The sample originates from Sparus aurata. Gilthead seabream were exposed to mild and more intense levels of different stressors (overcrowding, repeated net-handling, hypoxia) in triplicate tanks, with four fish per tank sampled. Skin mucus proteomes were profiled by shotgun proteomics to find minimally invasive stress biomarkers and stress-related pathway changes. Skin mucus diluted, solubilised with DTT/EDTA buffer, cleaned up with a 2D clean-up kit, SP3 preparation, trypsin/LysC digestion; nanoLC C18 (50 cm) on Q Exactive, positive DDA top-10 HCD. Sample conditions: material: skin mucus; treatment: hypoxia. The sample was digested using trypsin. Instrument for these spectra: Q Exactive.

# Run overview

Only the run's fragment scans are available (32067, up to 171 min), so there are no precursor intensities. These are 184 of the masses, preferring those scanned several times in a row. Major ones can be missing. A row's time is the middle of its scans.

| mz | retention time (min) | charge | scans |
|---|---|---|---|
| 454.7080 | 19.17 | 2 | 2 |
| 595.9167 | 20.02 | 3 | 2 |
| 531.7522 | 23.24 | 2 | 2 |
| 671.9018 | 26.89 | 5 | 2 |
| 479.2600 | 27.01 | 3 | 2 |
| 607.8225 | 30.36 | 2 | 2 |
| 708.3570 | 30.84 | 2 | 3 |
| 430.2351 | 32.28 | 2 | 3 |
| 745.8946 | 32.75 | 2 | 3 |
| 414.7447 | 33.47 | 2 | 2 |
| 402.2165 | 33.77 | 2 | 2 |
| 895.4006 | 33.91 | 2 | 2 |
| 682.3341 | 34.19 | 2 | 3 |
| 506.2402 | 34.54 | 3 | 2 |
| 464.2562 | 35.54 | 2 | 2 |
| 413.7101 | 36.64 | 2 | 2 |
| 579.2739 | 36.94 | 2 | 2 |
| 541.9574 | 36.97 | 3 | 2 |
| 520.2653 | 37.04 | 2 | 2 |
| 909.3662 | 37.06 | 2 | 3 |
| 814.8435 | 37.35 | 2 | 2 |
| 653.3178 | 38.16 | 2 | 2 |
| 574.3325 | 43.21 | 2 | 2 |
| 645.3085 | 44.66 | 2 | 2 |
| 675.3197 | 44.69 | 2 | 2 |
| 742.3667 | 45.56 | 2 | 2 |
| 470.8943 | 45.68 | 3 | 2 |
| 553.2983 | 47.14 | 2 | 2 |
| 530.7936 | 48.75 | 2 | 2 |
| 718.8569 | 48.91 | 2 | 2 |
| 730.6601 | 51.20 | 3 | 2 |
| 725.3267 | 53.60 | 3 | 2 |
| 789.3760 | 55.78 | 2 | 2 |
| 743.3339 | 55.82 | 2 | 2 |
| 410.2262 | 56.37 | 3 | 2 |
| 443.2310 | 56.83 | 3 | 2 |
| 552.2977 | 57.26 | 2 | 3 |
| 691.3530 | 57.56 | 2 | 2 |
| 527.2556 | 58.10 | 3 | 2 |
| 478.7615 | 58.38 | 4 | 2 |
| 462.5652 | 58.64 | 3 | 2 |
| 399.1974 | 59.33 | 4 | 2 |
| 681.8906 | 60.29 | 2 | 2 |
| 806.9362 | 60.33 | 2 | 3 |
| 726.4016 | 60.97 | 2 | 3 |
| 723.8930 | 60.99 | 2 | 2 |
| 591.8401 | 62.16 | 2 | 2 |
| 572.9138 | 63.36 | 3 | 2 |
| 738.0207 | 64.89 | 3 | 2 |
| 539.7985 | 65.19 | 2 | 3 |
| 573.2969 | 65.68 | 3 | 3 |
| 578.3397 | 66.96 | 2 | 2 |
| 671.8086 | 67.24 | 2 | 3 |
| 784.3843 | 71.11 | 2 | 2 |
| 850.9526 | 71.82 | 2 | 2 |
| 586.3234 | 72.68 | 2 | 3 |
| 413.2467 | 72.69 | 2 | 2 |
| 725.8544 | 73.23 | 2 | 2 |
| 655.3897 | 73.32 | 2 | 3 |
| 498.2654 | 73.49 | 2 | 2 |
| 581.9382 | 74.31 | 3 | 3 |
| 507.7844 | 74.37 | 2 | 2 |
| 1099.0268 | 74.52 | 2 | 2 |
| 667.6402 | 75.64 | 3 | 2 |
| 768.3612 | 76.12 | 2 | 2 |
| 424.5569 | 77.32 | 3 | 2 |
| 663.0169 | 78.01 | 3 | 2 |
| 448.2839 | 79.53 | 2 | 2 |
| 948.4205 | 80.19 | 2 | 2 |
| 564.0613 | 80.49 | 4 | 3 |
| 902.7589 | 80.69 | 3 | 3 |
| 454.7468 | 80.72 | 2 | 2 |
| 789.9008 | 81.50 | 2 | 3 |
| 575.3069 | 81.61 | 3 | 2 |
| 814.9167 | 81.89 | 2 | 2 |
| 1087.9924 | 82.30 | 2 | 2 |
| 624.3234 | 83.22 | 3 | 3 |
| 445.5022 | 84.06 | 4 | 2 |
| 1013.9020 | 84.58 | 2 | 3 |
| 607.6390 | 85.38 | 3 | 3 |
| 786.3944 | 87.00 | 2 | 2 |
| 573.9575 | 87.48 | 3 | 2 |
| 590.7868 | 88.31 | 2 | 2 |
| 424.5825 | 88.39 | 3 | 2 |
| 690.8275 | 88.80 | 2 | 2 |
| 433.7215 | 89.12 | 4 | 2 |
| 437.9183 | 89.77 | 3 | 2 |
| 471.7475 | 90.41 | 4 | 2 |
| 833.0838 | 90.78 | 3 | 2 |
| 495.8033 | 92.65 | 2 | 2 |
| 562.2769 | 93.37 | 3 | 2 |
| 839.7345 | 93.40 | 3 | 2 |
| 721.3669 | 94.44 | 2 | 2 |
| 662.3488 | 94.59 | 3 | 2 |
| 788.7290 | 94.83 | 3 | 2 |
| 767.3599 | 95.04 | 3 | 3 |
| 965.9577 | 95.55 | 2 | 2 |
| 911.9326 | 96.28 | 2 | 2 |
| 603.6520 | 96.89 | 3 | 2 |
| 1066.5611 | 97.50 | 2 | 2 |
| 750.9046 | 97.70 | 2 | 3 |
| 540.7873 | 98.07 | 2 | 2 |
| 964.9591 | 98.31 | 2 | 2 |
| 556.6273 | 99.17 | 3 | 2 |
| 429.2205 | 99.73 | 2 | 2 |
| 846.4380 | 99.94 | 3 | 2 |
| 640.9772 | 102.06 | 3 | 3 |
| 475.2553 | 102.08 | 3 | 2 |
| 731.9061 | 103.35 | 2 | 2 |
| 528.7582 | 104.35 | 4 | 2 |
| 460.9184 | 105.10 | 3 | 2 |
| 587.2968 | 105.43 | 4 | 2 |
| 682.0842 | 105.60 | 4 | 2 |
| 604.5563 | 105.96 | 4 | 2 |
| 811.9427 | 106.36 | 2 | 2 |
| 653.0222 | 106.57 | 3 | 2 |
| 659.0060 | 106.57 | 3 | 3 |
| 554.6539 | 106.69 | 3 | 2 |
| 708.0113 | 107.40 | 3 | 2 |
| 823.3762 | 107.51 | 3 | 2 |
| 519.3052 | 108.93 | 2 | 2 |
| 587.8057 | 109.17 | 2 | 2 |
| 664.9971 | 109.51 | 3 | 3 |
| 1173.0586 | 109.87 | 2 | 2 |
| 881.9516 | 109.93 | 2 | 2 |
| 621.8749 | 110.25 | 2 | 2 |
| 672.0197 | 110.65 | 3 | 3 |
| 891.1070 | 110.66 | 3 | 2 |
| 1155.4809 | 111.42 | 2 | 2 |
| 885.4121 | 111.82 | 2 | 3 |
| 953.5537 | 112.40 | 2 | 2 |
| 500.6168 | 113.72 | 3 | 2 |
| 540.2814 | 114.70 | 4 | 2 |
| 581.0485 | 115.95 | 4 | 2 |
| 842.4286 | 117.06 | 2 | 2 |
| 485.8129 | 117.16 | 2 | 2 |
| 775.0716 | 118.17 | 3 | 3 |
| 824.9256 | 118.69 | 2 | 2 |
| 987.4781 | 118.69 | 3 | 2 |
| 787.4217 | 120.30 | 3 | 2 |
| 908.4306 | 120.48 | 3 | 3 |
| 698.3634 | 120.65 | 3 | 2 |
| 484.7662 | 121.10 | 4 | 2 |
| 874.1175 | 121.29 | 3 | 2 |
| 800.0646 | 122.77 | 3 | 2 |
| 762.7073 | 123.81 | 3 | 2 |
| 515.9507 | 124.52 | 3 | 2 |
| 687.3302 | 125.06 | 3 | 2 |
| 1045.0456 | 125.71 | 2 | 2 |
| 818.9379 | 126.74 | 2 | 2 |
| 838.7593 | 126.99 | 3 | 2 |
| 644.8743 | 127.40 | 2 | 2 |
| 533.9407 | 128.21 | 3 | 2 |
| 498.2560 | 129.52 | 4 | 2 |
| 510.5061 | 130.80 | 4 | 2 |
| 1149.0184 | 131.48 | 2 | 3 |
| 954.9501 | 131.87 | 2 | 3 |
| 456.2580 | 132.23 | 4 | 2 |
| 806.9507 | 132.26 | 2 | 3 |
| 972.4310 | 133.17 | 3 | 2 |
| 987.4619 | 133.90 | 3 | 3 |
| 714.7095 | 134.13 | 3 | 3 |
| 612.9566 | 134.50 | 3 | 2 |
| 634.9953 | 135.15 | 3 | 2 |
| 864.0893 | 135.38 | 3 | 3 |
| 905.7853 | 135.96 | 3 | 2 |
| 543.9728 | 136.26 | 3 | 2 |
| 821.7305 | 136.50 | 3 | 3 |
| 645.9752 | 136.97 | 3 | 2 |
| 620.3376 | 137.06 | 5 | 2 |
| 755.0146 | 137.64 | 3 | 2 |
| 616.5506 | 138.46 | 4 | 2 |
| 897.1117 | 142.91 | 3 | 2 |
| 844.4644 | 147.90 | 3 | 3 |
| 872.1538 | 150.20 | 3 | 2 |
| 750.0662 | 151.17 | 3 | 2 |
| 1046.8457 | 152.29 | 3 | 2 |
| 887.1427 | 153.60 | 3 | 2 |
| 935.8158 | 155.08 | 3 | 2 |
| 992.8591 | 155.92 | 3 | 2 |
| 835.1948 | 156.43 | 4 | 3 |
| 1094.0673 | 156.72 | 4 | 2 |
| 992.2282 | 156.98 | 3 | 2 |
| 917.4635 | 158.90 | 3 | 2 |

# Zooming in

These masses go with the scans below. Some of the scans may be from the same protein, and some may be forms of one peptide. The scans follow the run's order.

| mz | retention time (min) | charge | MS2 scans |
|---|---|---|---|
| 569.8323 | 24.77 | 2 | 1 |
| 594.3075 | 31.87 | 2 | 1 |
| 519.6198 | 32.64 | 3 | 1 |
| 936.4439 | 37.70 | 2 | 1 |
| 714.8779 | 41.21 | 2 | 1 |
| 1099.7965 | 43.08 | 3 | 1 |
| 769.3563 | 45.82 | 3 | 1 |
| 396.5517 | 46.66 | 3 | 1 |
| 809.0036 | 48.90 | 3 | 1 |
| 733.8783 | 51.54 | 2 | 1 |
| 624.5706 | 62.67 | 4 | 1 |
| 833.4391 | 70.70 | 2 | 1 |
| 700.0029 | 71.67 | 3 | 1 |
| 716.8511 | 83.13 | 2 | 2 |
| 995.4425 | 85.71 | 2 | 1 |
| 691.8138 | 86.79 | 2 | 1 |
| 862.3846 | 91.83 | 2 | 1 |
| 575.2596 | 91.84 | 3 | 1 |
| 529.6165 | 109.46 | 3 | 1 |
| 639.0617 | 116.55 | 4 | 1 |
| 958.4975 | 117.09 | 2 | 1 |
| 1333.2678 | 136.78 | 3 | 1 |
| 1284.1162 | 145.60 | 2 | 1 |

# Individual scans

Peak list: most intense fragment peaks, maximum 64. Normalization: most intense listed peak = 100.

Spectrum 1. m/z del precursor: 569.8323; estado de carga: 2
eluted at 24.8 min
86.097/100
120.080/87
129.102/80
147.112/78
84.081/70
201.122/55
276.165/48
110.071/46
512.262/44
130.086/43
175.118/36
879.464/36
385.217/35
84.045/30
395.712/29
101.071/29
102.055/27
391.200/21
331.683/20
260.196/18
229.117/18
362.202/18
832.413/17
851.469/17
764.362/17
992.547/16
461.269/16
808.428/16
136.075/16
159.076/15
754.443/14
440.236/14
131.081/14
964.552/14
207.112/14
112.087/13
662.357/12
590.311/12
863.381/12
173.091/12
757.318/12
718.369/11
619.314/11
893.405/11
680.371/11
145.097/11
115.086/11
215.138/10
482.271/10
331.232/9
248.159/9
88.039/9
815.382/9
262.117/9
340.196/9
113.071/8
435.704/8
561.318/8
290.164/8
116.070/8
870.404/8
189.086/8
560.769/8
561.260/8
Fragment ions: y1 (147.112), y2 (260.196), y3 (331.232), y7 (754.443), b3 (385.217), b4 (482.271), b5(2+) (290.164), b6 (680.371), b7 (808.428), b8 (879.464), b8(2+) (440.236), b9 (992.547), y1-H2O (129.102), y1-NH3 (130.086), b6-H2O (662.357), b6-H2O(2+) (331.683), b7-H2O(2+) (395.712), a8 (851.469), a9 (964.552), p-NH3(2+) (561.318), imm E-H2O (84.045), imm K-NH3 (84.081), imm L/I (86.097), imm Q (101.071), imm E (102.055), imm R-NH3 (112.087)
Candidate sequences: {"RVEPPTQALK": 0.99}
Protein: DNA topoisomerase 2 (TOP2B, A0A671W9N2)

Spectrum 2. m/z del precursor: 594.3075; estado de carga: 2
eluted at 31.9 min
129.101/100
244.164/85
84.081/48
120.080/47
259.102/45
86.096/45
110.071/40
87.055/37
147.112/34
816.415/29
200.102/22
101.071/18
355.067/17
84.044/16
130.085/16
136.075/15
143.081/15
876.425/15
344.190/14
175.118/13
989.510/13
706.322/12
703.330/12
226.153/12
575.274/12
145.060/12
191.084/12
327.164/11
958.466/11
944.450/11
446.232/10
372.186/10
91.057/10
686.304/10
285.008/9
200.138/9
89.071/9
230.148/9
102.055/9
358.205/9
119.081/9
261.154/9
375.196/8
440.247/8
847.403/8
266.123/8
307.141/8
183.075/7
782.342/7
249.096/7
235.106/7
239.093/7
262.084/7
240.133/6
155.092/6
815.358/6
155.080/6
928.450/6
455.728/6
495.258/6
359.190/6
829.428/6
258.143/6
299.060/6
Fragment ions: y1 (147.112), y2 (261.154), y3 (375.196), y4 (446.232), y5 (575.274), y6 (703.330), y7 (816.415), b2 (145.060), b3 (259.102), b4 (372.186), y1-H2O (129.101), y1-NH3 (130.085), y6-NH3 (686.304), a4 (344.190), imm E-H2O (84.044), imm K-NH3 (84.081), imm L/I (86.096), imm N (87.055), imm Q (101.071), imm E (102.055)
Candidate sequences: {"SGNILQEANNK": 0.90}
Protein: Coronin (CORO2A, A0A671WN44)

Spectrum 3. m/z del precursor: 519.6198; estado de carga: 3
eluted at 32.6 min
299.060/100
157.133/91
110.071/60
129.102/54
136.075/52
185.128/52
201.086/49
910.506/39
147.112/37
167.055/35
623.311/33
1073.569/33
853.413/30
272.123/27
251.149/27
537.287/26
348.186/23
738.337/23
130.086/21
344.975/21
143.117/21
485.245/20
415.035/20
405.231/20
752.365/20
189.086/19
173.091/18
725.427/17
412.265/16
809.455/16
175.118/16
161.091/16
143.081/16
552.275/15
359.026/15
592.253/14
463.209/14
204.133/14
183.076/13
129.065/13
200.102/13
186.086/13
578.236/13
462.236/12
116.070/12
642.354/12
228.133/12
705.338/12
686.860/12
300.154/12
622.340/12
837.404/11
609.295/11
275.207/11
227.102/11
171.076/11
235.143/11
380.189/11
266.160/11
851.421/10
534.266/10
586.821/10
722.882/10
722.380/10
Fragment ions: y1 (147.112), y2 (275.207), y3 (412.265), y6 (725.427), y8 (910.506), y9 (1073.569), y9(2+) (537.287), y10(2+) (586.821), y11(2+) (622.340), y12(2+) (686.860), y13(2+) (722.380), b2 (185.128), y1-H2O (129.102), y1-NH3 (130.086), a2 (157.133), internal-AEA (272.123), internal-EAV (300.154), imm H (110.071), imm Y (136.075), y13(2+) M+1 (722.882)
Candidate sequences: {"LAEAVYGQAEIHKK": 0.99}
Protein: G3BP stress granule assembly factor 2b (G3BP2, A0A671WR87)
Another precursor seems to contribute: LHETAAM(+15.99)AAQHSMVDDGSGK [z=4] - y2 (204.133), b2 (251.149), y4 (348.186), b3 (380.189), y5 (463.209), b5 (552.275), y6 (578.236), b6 (623.311)

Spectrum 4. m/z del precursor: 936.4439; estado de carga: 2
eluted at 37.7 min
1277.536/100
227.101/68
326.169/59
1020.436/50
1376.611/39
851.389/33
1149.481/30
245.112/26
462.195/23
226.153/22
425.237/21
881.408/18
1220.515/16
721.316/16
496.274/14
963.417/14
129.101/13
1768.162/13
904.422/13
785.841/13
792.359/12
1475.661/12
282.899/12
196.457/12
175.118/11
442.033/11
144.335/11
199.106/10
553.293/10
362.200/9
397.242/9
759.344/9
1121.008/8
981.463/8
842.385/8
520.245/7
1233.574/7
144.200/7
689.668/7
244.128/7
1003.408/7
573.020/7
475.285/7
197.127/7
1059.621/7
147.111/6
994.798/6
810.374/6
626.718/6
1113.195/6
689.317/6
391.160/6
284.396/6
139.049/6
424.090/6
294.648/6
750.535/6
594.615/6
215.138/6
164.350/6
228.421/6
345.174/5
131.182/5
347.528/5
Fragment ions: y1 (175.118), y6 (520.245), y8 (721.316), y9 (792.359), y11 (963.417), y12 (1020.436), y13 (1149.481), y14 (1220.515), y15 (1277.536), y16 (1376.611), y17 (1475.661), y19(2+) (851.389), b5 (496.274), y12-NH3 (1003.408), y19-H2O(2+) (842.385), internal-VPE (326.169), internal-VPEV (425.237), internal-PEVVGA (553.293)
Candidate sequences: {"AVPEVVGAEGGNANSSSGGGR": 0.99}
Protein: Nuclear factor of activated T-cells 5 (nfat5b, A0A671XL22)

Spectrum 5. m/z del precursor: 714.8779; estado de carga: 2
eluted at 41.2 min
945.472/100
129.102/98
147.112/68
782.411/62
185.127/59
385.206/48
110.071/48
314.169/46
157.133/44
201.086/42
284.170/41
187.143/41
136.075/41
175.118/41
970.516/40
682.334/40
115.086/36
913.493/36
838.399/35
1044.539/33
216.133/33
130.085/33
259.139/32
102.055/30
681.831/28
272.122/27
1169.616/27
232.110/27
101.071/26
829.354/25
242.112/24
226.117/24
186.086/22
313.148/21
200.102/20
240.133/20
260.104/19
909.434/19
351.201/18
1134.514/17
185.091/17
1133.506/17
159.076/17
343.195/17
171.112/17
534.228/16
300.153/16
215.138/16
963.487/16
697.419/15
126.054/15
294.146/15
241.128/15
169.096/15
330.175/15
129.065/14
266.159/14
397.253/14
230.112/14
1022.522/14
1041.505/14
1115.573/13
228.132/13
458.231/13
Relative to scan 3, this peptide measures about 128.10 Da lighter. The peaks in common include scan 3's b2 and y1. Shifted by that mass: scan 3's y3 to 284.170 (y2 here), y8 to 782.411 (y7 here), y9 to 945.472 (y8 here).
Fragment ions: y1 (147.112), y2 (284.170), y3 (397.253), y7 (782.411), y8 (945.472), y9 (1044.539), y10 (1115.573), b2 (185.127), b3 (314.169), b4 (385.206), y1-H2O (129.102), y1-NH3 (130.085), y2-H2O (266.159), a2 (157.133), internal-AEA (272.122), internal-EAV (300.153), imm Q (101.071), imm E (102.055), imm H (110.071), imm Y (136.075)
Candidate sequences: {"LAEAVYGQAEIHK": 0.99}
Protein: G3BP stress granule assembly factor 2b (G3BP2, A0A671WR87)

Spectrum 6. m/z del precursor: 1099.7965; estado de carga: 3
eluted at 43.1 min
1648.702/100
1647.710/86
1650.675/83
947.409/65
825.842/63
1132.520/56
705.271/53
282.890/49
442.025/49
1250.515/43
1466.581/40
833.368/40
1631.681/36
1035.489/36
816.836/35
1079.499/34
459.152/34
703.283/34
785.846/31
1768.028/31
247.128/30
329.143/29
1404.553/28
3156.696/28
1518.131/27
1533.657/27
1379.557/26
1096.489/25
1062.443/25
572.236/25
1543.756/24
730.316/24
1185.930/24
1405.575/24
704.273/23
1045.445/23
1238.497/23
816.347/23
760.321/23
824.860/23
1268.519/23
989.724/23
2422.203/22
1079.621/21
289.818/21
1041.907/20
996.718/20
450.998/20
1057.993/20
Fragment ions: y2 (247.128), y6 (705.271), y7 (833.368), y8 (947.409), y9 (1062.443), y11 (1250.515), y12 (1379.557), y13 (1466.581), y15 (1650.675), y15(2+) (825.842), b3 (329.143), b11 (1132.520), b15 (1533.657), b16 (1647.710), y7-NH3 (816.347), y15-H2O(2+) (816.836), y24-NH3(2+) (1268.519), b14-NH3(2+) (730.316), internal-PDMD (459.152), internal-PDMDL (572.236), b16 M+1 (1648.702)
Candidate sequences: {"AQEETADKGTTENTGNPSSESTDNKPDMDLD": 0.90}
Protein: Heat shock protein 4b (HSPA4, A0A671WZR4)

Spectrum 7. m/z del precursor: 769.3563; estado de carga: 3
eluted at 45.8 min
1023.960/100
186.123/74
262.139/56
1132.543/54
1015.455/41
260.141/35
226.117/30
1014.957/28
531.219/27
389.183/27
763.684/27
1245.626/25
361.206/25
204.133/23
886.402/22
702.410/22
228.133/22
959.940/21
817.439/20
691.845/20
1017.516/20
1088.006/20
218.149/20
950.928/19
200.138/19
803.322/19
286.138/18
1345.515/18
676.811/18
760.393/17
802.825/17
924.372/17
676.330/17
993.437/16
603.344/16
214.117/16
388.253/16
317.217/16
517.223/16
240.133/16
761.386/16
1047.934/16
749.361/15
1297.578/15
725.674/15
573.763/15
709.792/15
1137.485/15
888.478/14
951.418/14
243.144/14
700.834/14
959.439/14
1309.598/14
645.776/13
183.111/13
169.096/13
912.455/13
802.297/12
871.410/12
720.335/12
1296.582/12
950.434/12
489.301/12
Fragment ions: y2 (262.139), y3 (361.206), y4 (489.301), y5 (603.344), y6 (702.410), y7 (817.439), y8 (888.478), y9 (1017.516), y10 (1132.543), y11 (1245.626), y12(2+) (691.845), y13(2+) (749.361), y16(2+) (959.439), y17(2+) (1023.960), y18(2+) (1088.006), y18(3+) (725.674), b2 (260.141), b3 (389.183), b7 (924.372), b8(2+) (531.219), b11(2+) (709.792), b13(2+) (802.825), y15-NH3(2+) (886.402), y16-H2O(2+) (950.434), y16-NH3(2+) (950.928), y17-H2O(2+) (1014.957), y17-NH3(2+) (1015.455), p-NH3(3+) (763.684), internal-VN-CO (186.123), internal-VN (214.117), internal-NK (243.144), internal-ADV (286.138), b13(2+) M+1 (803.322), y16(2+) M+1 (959.940)
Candidate sequences: {"MKEEQYDHLDEADVNKVDK": 0.99}
Protein: Heat shock protein 4b (HSPA4, A0A671WZR4)

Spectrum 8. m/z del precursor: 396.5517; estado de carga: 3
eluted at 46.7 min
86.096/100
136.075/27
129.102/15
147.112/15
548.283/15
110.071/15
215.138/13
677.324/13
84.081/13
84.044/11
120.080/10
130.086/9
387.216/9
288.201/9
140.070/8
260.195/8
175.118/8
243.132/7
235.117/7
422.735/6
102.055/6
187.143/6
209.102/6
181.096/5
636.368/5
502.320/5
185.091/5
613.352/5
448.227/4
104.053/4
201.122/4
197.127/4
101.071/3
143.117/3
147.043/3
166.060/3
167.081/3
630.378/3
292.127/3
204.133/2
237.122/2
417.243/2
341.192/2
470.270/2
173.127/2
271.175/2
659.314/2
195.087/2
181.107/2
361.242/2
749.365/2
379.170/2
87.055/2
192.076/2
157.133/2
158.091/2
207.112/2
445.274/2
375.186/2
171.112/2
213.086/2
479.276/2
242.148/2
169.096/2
Fragment ions: y1 (147.112), y2 (260.195), y3 (361.242), y5 (636.368), y6(2+) (387.216), y7(2+) (422.735), y8(2+) (479.276), y1-H2O (129.102), y1-NH3 (130.086), y8-H2O(2+) (470.270), b2-H2O (213.086), a1 (102.055), internal-AH-CO (181.107), internal-TL-CO (187.143), internal-TL-H2O (197.127), internal-AH (209.102), internal-TL (215.138), imm E-H2O (84.044), imm K-NH3 (84.081), imm L/I (86.096), imm Q (101.071), imm H (110.071), imm F (120.080)
Candidate sequences: {"ETLAHFQTLK": 0.99}
Protein: Geranylgeranyl transferase type-2 subunit alpha (RABGGTA, A0A671TXI9)

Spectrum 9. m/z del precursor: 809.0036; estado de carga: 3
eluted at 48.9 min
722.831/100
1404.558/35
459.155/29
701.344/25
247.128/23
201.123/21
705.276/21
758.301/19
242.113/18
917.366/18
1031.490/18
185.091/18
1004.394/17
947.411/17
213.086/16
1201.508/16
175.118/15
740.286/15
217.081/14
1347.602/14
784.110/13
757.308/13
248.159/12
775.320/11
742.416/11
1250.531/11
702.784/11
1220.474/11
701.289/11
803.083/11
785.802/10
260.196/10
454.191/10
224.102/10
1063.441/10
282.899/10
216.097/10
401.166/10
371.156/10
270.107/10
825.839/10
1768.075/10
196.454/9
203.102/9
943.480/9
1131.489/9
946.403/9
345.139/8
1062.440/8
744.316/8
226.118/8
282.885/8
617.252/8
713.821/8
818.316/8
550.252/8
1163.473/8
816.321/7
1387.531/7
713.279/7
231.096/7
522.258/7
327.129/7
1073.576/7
Compared with scan 6, the neutral mass is about 872.38 Da lighter. Shared peaks include that scan's y2, y6, y8, y9, y11 and y15(2+). Shifted by that mass: scan 6's b16 to 775.320 (b8 here).
Fragment ions: y2 (247.128), y6 (705.276), y8 (947.411), y9 (1062.440), y10 (1163.473), y11 (1250.531), y15(2+) (825.839), b8 (775.320), y11-NH3(2+) (617.252), b3-H2O (242.113), b4-H2O (371.156), b8-H2O (757.308), b8-NH3 (758.301), internal-TEN-H2O (327.129), internal-TEN (345.139), internal-PSSE (401.166), internal-PDMD (459.155), y9 M+1 (1063.441)
Candidate sequences: {"GTTENTGNPSSESTDNKPDMDLD": 0.90}
Protein: Heat shock protein 4b (HSPA4, A0A671WZR4)
Another precursor seems to contribute: SGADSGIC(+57.02)EGPVAGSVR [z=2] - y1 (175.118), b3 (216.097), y8 (742.416), y10 (1031.490), b13 (1201.508)

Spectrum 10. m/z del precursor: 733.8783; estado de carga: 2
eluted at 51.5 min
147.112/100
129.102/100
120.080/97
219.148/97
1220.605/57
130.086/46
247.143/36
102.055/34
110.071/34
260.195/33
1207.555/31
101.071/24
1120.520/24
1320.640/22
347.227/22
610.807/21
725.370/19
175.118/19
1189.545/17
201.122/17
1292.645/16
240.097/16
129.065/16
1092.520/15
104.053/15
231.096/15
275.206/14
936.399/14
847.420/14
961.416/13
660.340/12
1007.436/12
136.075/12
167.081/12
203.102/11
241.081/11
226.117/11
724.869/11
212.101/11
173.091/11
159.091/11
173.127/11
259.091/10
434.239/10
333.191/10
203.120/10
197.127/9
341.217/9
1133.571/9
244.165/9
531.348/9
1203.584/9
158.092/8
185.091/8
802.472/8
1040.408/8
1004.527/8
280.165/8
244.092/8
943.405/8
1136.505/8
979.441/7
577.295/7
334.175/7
Fragment ions: y1 (147.112), y2 (260.195), y3 (347.227), y5 (531.348), y7 (802.472), y9 (1004.527), y10 (1133.571), y11 (1220.605), y11(2+) (610.807), y12(2+) (660.340), b2 (247.143), b3 (334.175), b8 (936.399), b9 (1007.436), b10 (1120.520), b11 (1207.555), b12 (1320.640), y1-H2O (129.102), y1-NH3 (130.086), y11-NH3 (1203.584), b11-H2O (1189.545), a2 (219.148), a9 (979.441), a10 (1092.520), a12 (1292.645), p-H2O(2+) (724.869), internal-LS-CO (173.127), internal-LS (201.122), imm E (102.055), imm F (120.080)
Candidate sequences: {"FVSESDRDALSLK": 0.99}
Protein: Heat shock protein 4b (HSPA4, A0A671WZR4)

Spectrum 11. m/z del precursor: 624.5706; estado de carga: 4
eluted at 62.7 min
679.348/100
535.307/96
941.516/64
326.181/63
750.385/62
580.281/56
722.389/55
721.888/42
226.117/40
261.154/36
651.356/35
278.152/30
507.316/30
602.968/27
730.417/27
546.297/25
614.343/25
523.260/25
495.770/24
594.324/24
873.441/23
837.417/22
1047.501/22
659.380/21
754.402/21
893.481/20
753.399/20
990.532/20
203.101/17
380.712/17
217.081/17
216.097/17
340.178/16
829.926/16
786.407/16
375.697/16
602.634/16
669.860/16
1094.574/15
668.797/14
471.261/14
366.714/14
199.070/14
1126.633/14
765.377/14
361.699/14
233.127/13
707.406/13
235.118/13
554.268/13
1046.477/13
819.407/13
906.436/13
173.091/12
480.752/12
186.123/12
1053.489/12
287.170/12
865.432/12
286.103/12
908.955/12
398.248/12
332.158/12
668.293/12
Fragment ions: y2 (261.154), y5 (594.324), y6 (707.406), y8 (941.516), y8(2+) (471.261), y9(2+) (535.307), y10 (1126.633), y11(2+) (614.343), y13(2+) (721.888), y14(2+) (786.407), y15(2+) (829.926), y16(2+) (873.441), y17(2+) (908.955), b5 (523.260), b6 (580.281), b7 (679.348), b7(2+) (340.178), b8 (750.385), b8(2+) (375.697), b9 (837.417), b11 (1053.489), y12-NH3(2+) (669.860), b9-H2O (819.407), b10-H2O (906.436), a7 (651.356), a8 (722.389), internal-GK (186.123), internal-SE-H2O (199.070), internal-SQ (216.097), internal-SE (217.081), internal-PH (235.118), internal-TGK (287.170)
Candidate sequences: {"GPRPDGVASSESQTGKPHLSFVNK": 0.99}
Protein: G3BP stress granule assembly factor 2b (G3BP2, A0A671WR87)

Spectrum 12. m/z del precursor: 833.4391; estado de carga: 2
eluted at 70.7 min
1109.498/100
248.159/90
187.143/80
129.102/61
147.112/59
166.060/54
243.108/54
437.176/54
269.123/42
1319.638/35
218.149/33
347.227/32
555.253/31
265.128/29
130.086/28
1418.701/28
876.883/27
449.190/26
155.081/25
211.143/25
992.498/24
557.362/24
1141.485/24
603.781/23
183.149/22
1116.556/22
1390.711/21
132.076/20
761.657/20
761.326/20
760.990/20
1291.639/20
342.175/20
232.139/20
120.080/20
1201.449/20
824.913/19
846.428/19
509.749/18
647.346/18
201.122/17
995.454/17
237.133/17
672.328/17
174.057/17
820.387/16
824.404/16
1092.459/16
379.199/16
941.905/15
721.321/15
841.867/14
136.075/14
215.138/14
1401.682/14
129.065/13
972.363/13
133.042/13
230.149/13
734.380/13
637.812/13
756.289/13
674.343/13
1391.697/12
Fragment ions: y1 (147.112), y2 (248.159), y3 (347.227), y5 (557.362), b5 (647.346), b6 (734.380), b8 (995.454), b9 (1109.498), b9(2+) (555.253), b10(2+) (603.781), b11 (1319.638), b12 (1418.701), y1-H2O (129.102), y1-NH3 (130.086), y2-H2O (230.149), b12-NH3 (1401.682), a11 (1291.639), a12 (1390.711), p-NH3(2+) (824.913), imm F (120.080), imm C(cam) (133.042)
Candidate sequences: {"TRELFSTC(+57.02)NPIVTK": 0.99}
Protein: Heat shock protein 4b (HSPA4, A0A671WZR4)

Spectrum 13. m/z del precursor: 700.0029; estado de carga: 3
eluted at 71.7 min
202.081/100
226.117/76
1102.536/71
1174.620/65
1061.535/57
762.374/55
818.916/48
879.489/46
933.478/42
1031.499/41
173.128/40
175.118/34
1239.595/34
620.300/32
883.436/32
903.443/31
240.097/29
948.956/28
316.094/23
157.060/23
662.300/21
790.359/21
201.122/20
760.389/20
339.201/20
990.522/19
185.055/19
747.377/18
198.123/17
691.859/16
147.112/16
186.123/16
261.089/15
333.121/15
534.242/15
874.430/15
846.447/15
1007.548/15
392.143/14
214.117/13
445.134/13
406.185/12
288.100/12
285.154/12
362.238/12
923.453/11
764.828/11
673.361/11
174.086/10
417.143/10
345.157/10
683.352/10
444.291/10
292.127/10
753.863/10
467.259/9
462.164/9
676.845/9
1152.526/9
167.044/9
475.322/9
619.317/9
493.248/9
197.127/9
Fragment ions: y1 (175.118), y3 (406.185), y4 (534.242), y5 (662.300), y6 (790.359), y7 (903.443), y8 (1031.499), y9 (1102.536), y10 (1239.595), y10(2+) (620.300), y11(2+) (676.845), y13(2+) (762.374), y14(2+) (818.916), y15(2+) (883.436), y16(2+) (948.956), b2 (202.081), b3 (333.121), b4 (462.164), y13-NH3(2+) (753.863), y15-H2O(2+) (874.430), b2-NH3 (185.055), b3-NH3 (316.094), b4-NH3 (445.134), a2 (174.086), internal-ME (261.089), internal-LGN (285.154)
Candidate sequences: {"SNMELGNLHAQLQQQAC(+57.02)R": 0.99}
Protein: Huntingtin interacting protein 1 related (HIP1R, A0A671UNL4)

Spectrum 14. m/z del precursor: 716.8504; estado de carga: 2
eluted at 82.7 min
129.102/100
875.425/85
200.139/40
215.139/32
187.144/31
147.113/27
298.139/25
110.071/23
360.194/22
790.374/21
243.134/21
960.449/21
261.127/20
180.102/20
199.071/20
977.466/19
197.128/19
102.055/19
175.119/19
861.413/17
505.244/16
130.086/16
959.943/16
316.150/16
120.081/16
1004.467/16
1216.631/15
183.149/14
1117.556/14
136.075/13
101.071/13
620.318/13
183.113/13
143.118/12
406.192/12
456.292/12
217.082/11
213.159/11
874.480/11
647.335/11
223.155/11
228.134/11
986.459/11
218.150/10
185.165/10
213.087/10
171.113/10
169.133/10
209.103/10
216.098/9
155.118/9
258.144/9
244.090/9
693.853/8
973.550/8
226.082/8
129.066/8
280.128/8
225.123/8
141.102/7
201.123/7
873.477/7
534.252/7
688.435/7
Fragment ions: y1 (147.113), y4 (406.192), y5 (534.252), y6 (647.335), y8 (875.425), y9 (1004.467), y10 (1117.556), y11 (1216.631), b2 (217.082), b3 (316.150), y1-H2O (129.102), y1-NH3 (130.086), y9-H2O (986.459), b2-H2O (199.071), b3-H2O (298.139), a1 (102.055), imm Q (101.071)
Candidate sequences: {"ESVLEPMLQGSDK": 0.99}
Protein: DNA topoisomerase 2 (TOP2B, A0A671W9N2)

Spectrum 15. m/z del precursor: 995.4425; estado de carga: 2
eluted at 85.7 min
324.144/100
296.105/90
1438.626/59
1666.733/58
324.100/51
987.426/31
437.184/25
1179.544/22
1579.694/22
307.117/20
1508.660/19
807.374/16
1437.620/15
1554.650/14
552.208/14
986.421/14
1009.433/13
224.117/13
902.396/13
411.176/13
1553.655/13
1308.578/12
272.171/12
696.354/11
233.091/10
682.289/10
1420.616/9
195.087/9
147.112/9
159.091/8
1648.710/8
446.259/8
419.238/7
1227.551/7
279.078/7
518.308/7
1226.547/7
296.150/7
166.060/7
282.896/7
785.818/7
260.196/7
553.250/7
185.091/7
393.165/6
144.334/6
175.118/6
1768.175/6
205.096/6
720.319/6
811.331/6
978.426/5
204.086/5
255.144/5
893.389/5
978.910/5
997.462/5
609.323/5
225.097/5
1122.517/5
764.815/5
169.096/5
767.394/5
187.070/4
Fragment ions: y1 (175.118), y2 (272.171), y3 (419.238), y4 (518.308), y6 (807.374), y8 (1009.433), y9 (1122.517), y10 (1179.544), y11 (1308.578), y12 (1437.620), y13 (1508.660), y14 (1579.694), y15 (1666.733), y16(2+) (902.396), b2 (324.144), b3 (411.176), b5 (553.250), b6 (682.289), b7 (811.331), y2-NH3 (255.144), y15-H2O (1648.710), y16-H2O(2+) (893.389), b3-H2O (393.165), a2 (296.150), p-H2O(2+) (986.421), internal-EG (187.070), internal-HS (225.097), imm W (159.091)
Candidate sequences: {"WHSAAEEGLSDC(+57.02)EVFPR": 0.99}
Protein: Heat shock protein 4b (HSPA4, A0A671WZR4)

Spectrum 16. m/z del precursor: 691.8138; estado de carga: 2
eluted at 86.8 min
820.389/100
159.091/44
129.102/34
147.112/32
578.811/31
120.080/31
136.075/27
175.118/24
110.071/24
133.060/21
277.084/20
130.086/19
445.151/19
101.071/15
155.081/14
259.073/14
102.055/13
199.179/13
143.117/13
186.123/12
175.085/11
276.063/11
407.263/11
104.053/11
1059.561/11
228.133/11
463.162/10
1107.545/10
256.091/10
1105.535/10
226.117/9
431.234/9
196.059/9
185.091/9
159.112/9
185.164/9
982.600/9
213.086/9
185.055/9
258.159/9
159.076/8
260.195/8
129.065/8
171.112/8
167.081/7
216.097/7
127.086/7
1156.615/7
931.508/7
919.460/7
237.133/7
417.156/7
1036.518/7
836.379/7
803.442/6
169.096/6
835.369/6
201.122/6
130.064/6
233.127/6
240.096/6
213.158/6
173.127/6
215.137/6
Fragment ions: y1 (147.112), y2 (260.195), y3 (407.263), y8 (1036.518), y9 (1107.545), b2 (276.063), y1-H2O (129.102), y1-NH3 (130.086), imm Q (101.071), imm F (120.080)
Candidate sequences: {"DC(+57.02)ANNC(+57.02)LQFLK": 0.90, "EM(+15.99)WVPYEAGQR with an M+1 precursor": 0.05}
The fragments do not clearly separate these candidates.
Protein: Huntingtin interacting protein 1 related (HIP1R, A0A671UNL4)
Another precursor seems to contribute: LIPGAGATEIELAK [z=2] - y7 (803.442), y9 (931.508), y11 (1059.561), y12 (1156.615)

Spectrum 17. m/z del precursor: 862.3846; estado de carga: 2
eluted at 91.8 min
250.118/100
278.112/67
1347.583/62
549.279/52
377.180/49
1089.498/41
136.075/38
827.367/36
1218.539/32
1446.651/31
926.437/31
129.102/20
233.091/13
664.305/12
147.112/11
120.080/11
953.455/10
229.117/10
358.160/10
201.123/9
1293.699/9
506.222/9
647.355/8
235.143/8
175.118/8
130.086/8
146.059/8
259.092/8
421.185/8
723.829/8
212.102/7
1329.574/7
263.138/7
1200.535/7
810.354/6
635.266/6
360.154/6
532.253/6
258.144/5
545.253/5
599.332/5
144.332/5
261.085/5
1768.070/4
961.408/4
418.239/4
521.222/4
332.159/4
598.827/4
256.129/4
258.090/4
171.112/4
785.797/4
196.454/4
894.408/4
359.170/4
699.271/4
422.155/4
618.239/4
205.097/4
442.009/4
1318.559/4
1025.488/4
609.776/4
Fragment ions: y1 (147.112), y3 (418.239), y4 (549.279), y5 (664.305), y6 (827.367), y7 (926.437), y8 (1089.498), y8(2+) (545.253), y9 (1218.539), y9(2+) (609.776), y10 (1347.583), y11 (1446.651), y11(2+) (723.829), b2 (278.112), b3 (377.180), b4 (506.222), b5 (635.266), y1-H2O (129.102), y1-NH3 (130.086), y4-NH3 (532.253), y9-H2O (1200.535), y10-H2O (1329.574), b2-NH3 (261.085), b3-H2O (359.170), b3-NH3 (360.154), b5-NH3 (618.239), a2 (250.118), internal-VE-CO (201.123), internal-VE (229.117), internal-YV-CO (235.143), internal-EE (259.092), internal-YV (263.138), internal-VEE (358.160), internal-EEY (422.155), internal-YVEE (521.222), imm Y (136.075)
Candidate sequences: {"NYVEEYVYDMRDK": 0.99}
Protein: Heat shock protein 4b (HSPA4, A0A671WZR4)

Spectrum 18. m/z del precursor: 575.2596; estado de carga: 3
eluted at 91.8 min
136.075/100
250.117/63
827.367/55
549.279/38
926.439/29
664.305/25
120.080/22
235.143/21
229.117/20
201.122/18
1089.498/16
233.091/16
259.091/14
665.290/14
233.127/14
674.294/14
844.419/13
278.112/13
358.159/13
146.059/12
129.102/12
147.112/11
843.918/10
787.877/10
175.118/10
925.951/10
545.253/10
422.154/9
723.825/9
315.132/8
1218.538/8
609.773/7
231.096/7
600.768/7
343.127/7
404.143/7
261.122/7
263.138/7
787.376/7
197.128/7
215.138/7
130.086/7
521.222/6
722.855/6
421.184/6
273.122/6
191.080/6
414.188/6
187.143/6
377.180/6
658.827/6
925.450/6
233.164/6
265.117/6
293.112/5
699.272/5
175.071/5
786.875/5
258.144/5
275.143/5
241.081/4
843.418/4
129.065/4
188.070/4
Same neutral mass as scan 17, in a different charge state and at about the same time. Recurring here: that scan's y5, y6, y7, y8, y8(2+), y9, y9(2+) and y11(2+).
Fragment ions: y1 (147.112), y4 (549.279), y4(2+) (275.143), y5 (664.305), y6 (827.367), y6(2+) (414.188), y7 (926.439), y8 (1089.498), y8(2+) (545.253), y9 (1218.538), y9(2+) (609.773), y10(2+) (674.294), y11(2+) (723.825), b2 (278.112), b3 (377.180), y1-H2O (129.102), y1-NH3 (130.086), y9-H2O(2+) (600.768), y10-H2O(2+) (665.290), a2 (250.117), internal-VE-CO (201.122), internal-VE (229.117), internal-EE-CO (231.096), internal-YV-CO (235.143), internal-EE-H2O (241.081), internal-EE (259.091), internal-YV (263.138), internal-EY-CO (265.117), internal-EY (293.112), internal-VEE (358.159), internal-EEY-H2O (404.143), internal-EEY (422.154), internal-YVEE (521.222), imm Y (136.075)
Candidate sequences: {"NYVEEYVYDMRDK": 0.99}
Protein: Heat shock protein 4b (HSPA4, A0A671WZR4)

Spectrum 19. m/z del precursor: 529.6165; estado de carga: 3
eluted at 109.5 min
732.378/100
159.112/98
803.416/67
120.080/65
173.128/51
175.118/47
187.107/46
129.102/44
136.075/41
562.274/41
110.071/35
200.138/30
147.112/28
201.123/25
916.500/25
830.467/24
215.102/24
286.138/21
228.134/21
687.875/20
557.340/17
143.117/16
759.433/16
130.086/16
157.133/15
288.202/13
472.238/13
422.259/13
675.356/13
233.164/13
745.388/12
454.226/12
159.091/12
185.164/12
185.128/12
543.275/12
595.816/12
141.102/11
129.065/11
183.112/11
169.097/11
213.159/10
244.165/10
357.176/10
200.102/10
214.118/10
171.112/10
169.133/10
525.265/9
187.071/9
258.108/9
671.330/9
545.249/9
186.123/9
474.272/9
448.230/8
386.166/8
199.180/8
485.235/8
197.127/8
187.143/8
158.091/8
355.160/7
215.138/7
Fragment ions: y1 (175.118), y2 (288.202), y3 (448.230), y4 (562.274), y5 (675.356), y6 (732.378), y7 (803.416), y8 (916.500), b2 (187.107), b5 (472.238), b6 (543.275), b7 (671.330), y1-NH3 (158.091), y4-NH3 (545.249), b2-H2O (169.097), b5-H2O (454.226), b6-H2O (525.265), a2 (159.112), internal-AG (129.065), internal-GL-CO (143.117), internal-IA-CO (157.133), internal-GL (171.112), internal-IA (185.128), internal-DA (187.071), internal-AQ (200.102), internal-LN-CO (200.138), internal-VD (215.102), internal-LN (228.134), internal-DAA (258.108), internal-VDA (286.138), internal-VDAA (357.176), internal-DAAQ (386.166)
Candidate sequences: {"SVVDAAQIAGLNC(+57.02)LR": 0.99}
Protein: Heat shock protein 4b (HSPA4, A0A671WZR4)

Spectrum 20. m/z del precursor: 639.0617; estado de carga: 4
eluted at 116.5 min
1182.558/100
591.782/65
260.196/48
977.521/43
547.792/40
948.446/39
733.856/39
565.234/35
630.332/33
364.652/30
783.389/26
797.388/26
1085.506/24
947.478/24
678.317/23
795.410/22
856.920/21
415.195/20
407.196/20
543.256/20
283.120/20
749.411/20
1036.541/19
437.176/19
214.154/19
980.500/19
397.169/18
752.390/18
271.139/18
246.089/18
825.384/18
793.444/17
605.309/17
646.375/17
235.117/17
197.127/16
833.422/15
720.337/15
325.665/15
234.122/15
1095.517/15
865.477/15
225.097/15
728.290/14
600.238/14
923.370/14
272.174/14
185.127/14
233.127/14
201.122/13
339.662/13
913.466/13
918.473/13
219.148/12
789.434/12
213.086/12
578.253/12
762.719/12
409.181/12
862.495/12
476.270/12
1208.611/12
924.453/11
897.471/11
Fragment ions: y2 (260.196), y4 (476.270), y5 (605.309), y6 (720.337), y7 (833.422), y8 (948.446), y9 (1085.506), y9(2+) (543.256), y10 (1182.558), y10(2+) (591.782), y13(2+) (733.856), y14(2+) (783.389), y15(2+) (856.920), y16(2+) (913.466), y21(3+) (797.388), b5 (600.238), b6 (728.290), b6(2+) (364.652), a2 (233.127), internal-PD (213.086), internal-SH (225.097), internal-PH (235.117), internal-VGN (271.139), internal-PDSH (437.176), internal-PDSHQ (565.234), internal-PHDID (578.253), internal-PDSHQL (678.317)
Candidate sequences: {"YPDSHQLFVGNLPHDIDESELK": 0.99}
Protein: G3BP stress granule assembly factor 2b (G3BP2, A0A671WR87)

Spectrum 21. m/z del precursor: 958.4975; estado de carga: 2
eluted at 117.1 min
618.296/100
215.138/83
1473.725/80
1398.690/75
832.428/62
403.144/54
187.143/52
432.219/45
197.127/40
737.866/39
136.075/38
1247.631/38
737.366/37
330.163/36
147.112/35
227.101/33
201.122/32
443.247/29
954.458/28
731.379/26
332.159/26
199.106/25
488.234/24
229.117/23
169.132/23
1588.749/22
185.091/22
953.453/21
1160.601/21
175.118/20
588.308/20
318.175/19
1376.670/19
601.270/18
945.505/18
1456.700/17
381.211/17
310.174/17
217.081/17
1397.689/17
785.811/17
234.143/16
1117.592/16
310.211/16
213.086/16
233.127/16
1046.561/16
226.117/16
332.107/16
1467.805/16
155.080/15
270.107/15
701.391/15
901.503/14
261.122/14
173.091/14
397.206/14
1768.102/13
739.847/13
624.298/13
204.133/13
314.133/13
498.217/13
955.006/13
Fragment ions: y1 (147.112), y2 (204.133), y3 (318.175), y4 (432.219), y5 (618.296), y6 (731.379), y7 (832.428), y8 (945.505), y9 (1046.561), y10 (1160.601), y11 (1247.631), y12 (1376.670), y13 (1473.725), y13(2+) (737.366), y14 (1588.749), b2 (215.138), b4 (443.247), y5-NH3 (601.270), y13-NH3 (1456.700), b2-H2O (197.127), b3-H2O (310.211), b9-H2O (953.453), a2 (187.143), internal-DP-CO (185.091), internal-PE-CO (199.106), internal-ID-CO (201.122), internal-DP (213.086), internal-ES (217.081), internal-PE (227.101), internal-ID (229.117), internal-PES (314.133), internal-TID (330.163), y13(2+) M+1 (737.866)
Candidate sequences: {"ITIDPESNTITIWNNGK": 0.90}
Protein: DNA topoisomerase 2 (TOP2B, A0A671W9N2)

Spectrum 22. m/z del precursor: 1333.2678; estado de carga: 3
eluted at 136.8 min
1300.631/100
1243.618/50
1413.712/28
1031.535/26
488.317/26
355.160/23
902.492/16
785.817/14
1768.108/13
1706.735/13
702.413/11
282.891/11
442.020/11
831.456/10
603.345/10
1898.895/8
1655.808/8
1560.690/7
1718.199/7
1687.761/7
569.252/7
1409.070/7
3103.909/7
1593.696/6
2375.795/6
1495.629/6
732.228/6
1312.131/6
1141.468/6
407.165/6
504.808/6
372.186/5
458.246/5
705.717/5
Fragment ions: none
Candidate sequences: not identified

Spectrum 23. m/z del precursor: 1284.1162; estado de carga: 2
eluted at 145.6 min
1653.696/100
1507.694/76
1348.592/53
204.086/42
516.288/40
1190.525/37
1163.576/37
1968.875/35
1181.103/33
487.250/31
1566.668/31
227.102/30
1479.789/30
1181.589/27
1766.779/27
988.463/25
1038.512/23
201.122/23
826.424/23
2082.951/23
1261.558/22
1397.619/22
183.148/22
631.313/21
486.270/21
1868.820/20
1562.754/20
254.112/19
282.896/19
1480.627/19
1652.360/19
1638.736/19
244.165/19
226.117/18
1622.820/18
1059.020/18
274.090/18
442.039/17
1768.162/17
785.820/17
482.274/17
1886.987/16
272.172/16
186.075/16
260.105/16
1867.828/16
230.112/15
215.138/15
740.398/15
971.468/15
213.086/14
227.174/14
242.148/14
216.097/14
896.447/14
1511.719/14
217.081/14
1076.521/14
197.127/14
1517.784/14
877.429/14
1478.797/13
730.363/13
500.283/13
Fragment ions: y4 (516.288), y5 (631.313), y8 (988.463), y10 (1190.525), y11 (1261.558), y12 (1348.592), y14 (1566.668), y15 (1653.696), y16 (1766.779), y17 (1867.828), y18 (1968.875), b4 (486.270), internal-SLWL (500.283), y17 M+1 (1868.820)
Candidate sequences: {"VSLWLTTLSSMSASDELDDNQVR": 0.99}
Protein: Vacuolar protein sorting-associated protein 28 homolog (VPS28, A0A671UEM2)

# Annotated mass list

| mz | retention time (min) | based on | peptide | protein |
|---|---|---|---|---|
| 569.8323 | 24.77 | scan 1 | RVEPPTQALK | TOP2B |
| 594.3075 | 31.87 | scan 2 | SGNILQEANNK | CORO2A |
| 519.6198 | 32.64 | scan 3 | LAEAVYGQAEIHKK | G3BP2 |
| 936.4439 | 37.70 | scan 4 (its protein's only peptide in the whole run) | AVPEVVGAEGGNANSSSGGGR | nfat5b (rests on one peptide) |
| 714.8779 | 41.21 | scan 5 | LAEAVYGQAEIHK | G3BP2 |
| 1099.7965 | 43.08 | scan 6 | AQEETADKGTTENTGNPSSESTDNKPDMDLD | HSPA4 |
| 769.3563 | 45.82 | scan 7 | MKEEQYDHLDEADVNKVDK | HSPA4 |
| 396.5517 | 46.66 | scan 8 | ETLAHFQTLK | RABGGTA |
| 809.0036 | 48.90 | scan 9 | GTTENTGNPSSESTDNKPDMDLD | HSPA4 |
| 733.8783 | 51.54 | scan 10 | FVSESDRDALSLK | HSPA4 |
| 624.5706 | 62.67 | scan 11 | GPRPDGVASSESQTGKPHLSFVNK | G3BP2 |
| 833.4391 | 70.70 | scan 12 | TRELFSTC(+57.02)NPIVTK | HSPA4 |
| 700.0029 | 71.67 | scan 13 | SNMELGNLHAQLQQQAC(+57.02)R | HIP1R |
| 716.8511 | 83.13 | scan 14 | ESVLEPMLQGSDK | TOP2B |
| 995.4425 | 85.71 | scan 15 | WHSAAEEGLSDC(+57.02)EVFPR | HSPA4 |
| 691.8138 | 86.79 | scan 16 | DC(+57.02)ANNC(+57.02)LQFLK | HIP1R |
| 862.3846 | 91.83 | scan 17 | NYVEEYVYDMRDK | HSPA4 |
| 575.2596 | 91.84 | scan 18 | NYVEEYVYDMRDK | HSPA4 |
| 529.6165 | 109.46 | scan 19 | SVVDAAQIAGLNC(+57.02)LR | HSPA4 |
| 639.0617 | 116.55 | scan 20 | YPDSHQLFVGNLPHDIDESELK | G3BP2 |
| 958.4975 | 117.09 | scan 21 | ITIDPESNTITIWNNGK | TOP2B |
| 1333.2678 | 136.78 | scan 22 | no label | - |
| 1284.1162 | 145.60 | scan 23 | VSLWLTTLSSMSASDELDDNQVR | VPS28 |

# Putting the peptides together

- Scans 1, 14 and 21: 3 peptides of DNA topoisomerase 2 (TOP2B, A0A671W9N2). These scans cover residues 116-132, 946-958 and 1228-1237 of its 1358 residues.
- Scans 3, 5, 11 and 20: 4 peptides of G3BP stress granule assembly factor 2b (G3BP2, A0A671WR87). These scans cover residues 51-64, 308-331 and 350-371 of its 508 residues.
- Scans 6, 7, 9, 10, 12, 15, 17, 18 and 19: 8 peptides of Heat shock protein 4b (HSPA4, A0A671WZR4). These scans cover residues 155-169, 406-422, 627-639, 647-659, 726-744, 780-793 and 819-849 of its 849 residues.
- Scans 13 and 16: 2 peptides of Huntingtin interacting protein 1 related (HIP1R, A0A671UNL4). These scans cover residues 541-558 and 677-687 of its 998 residues.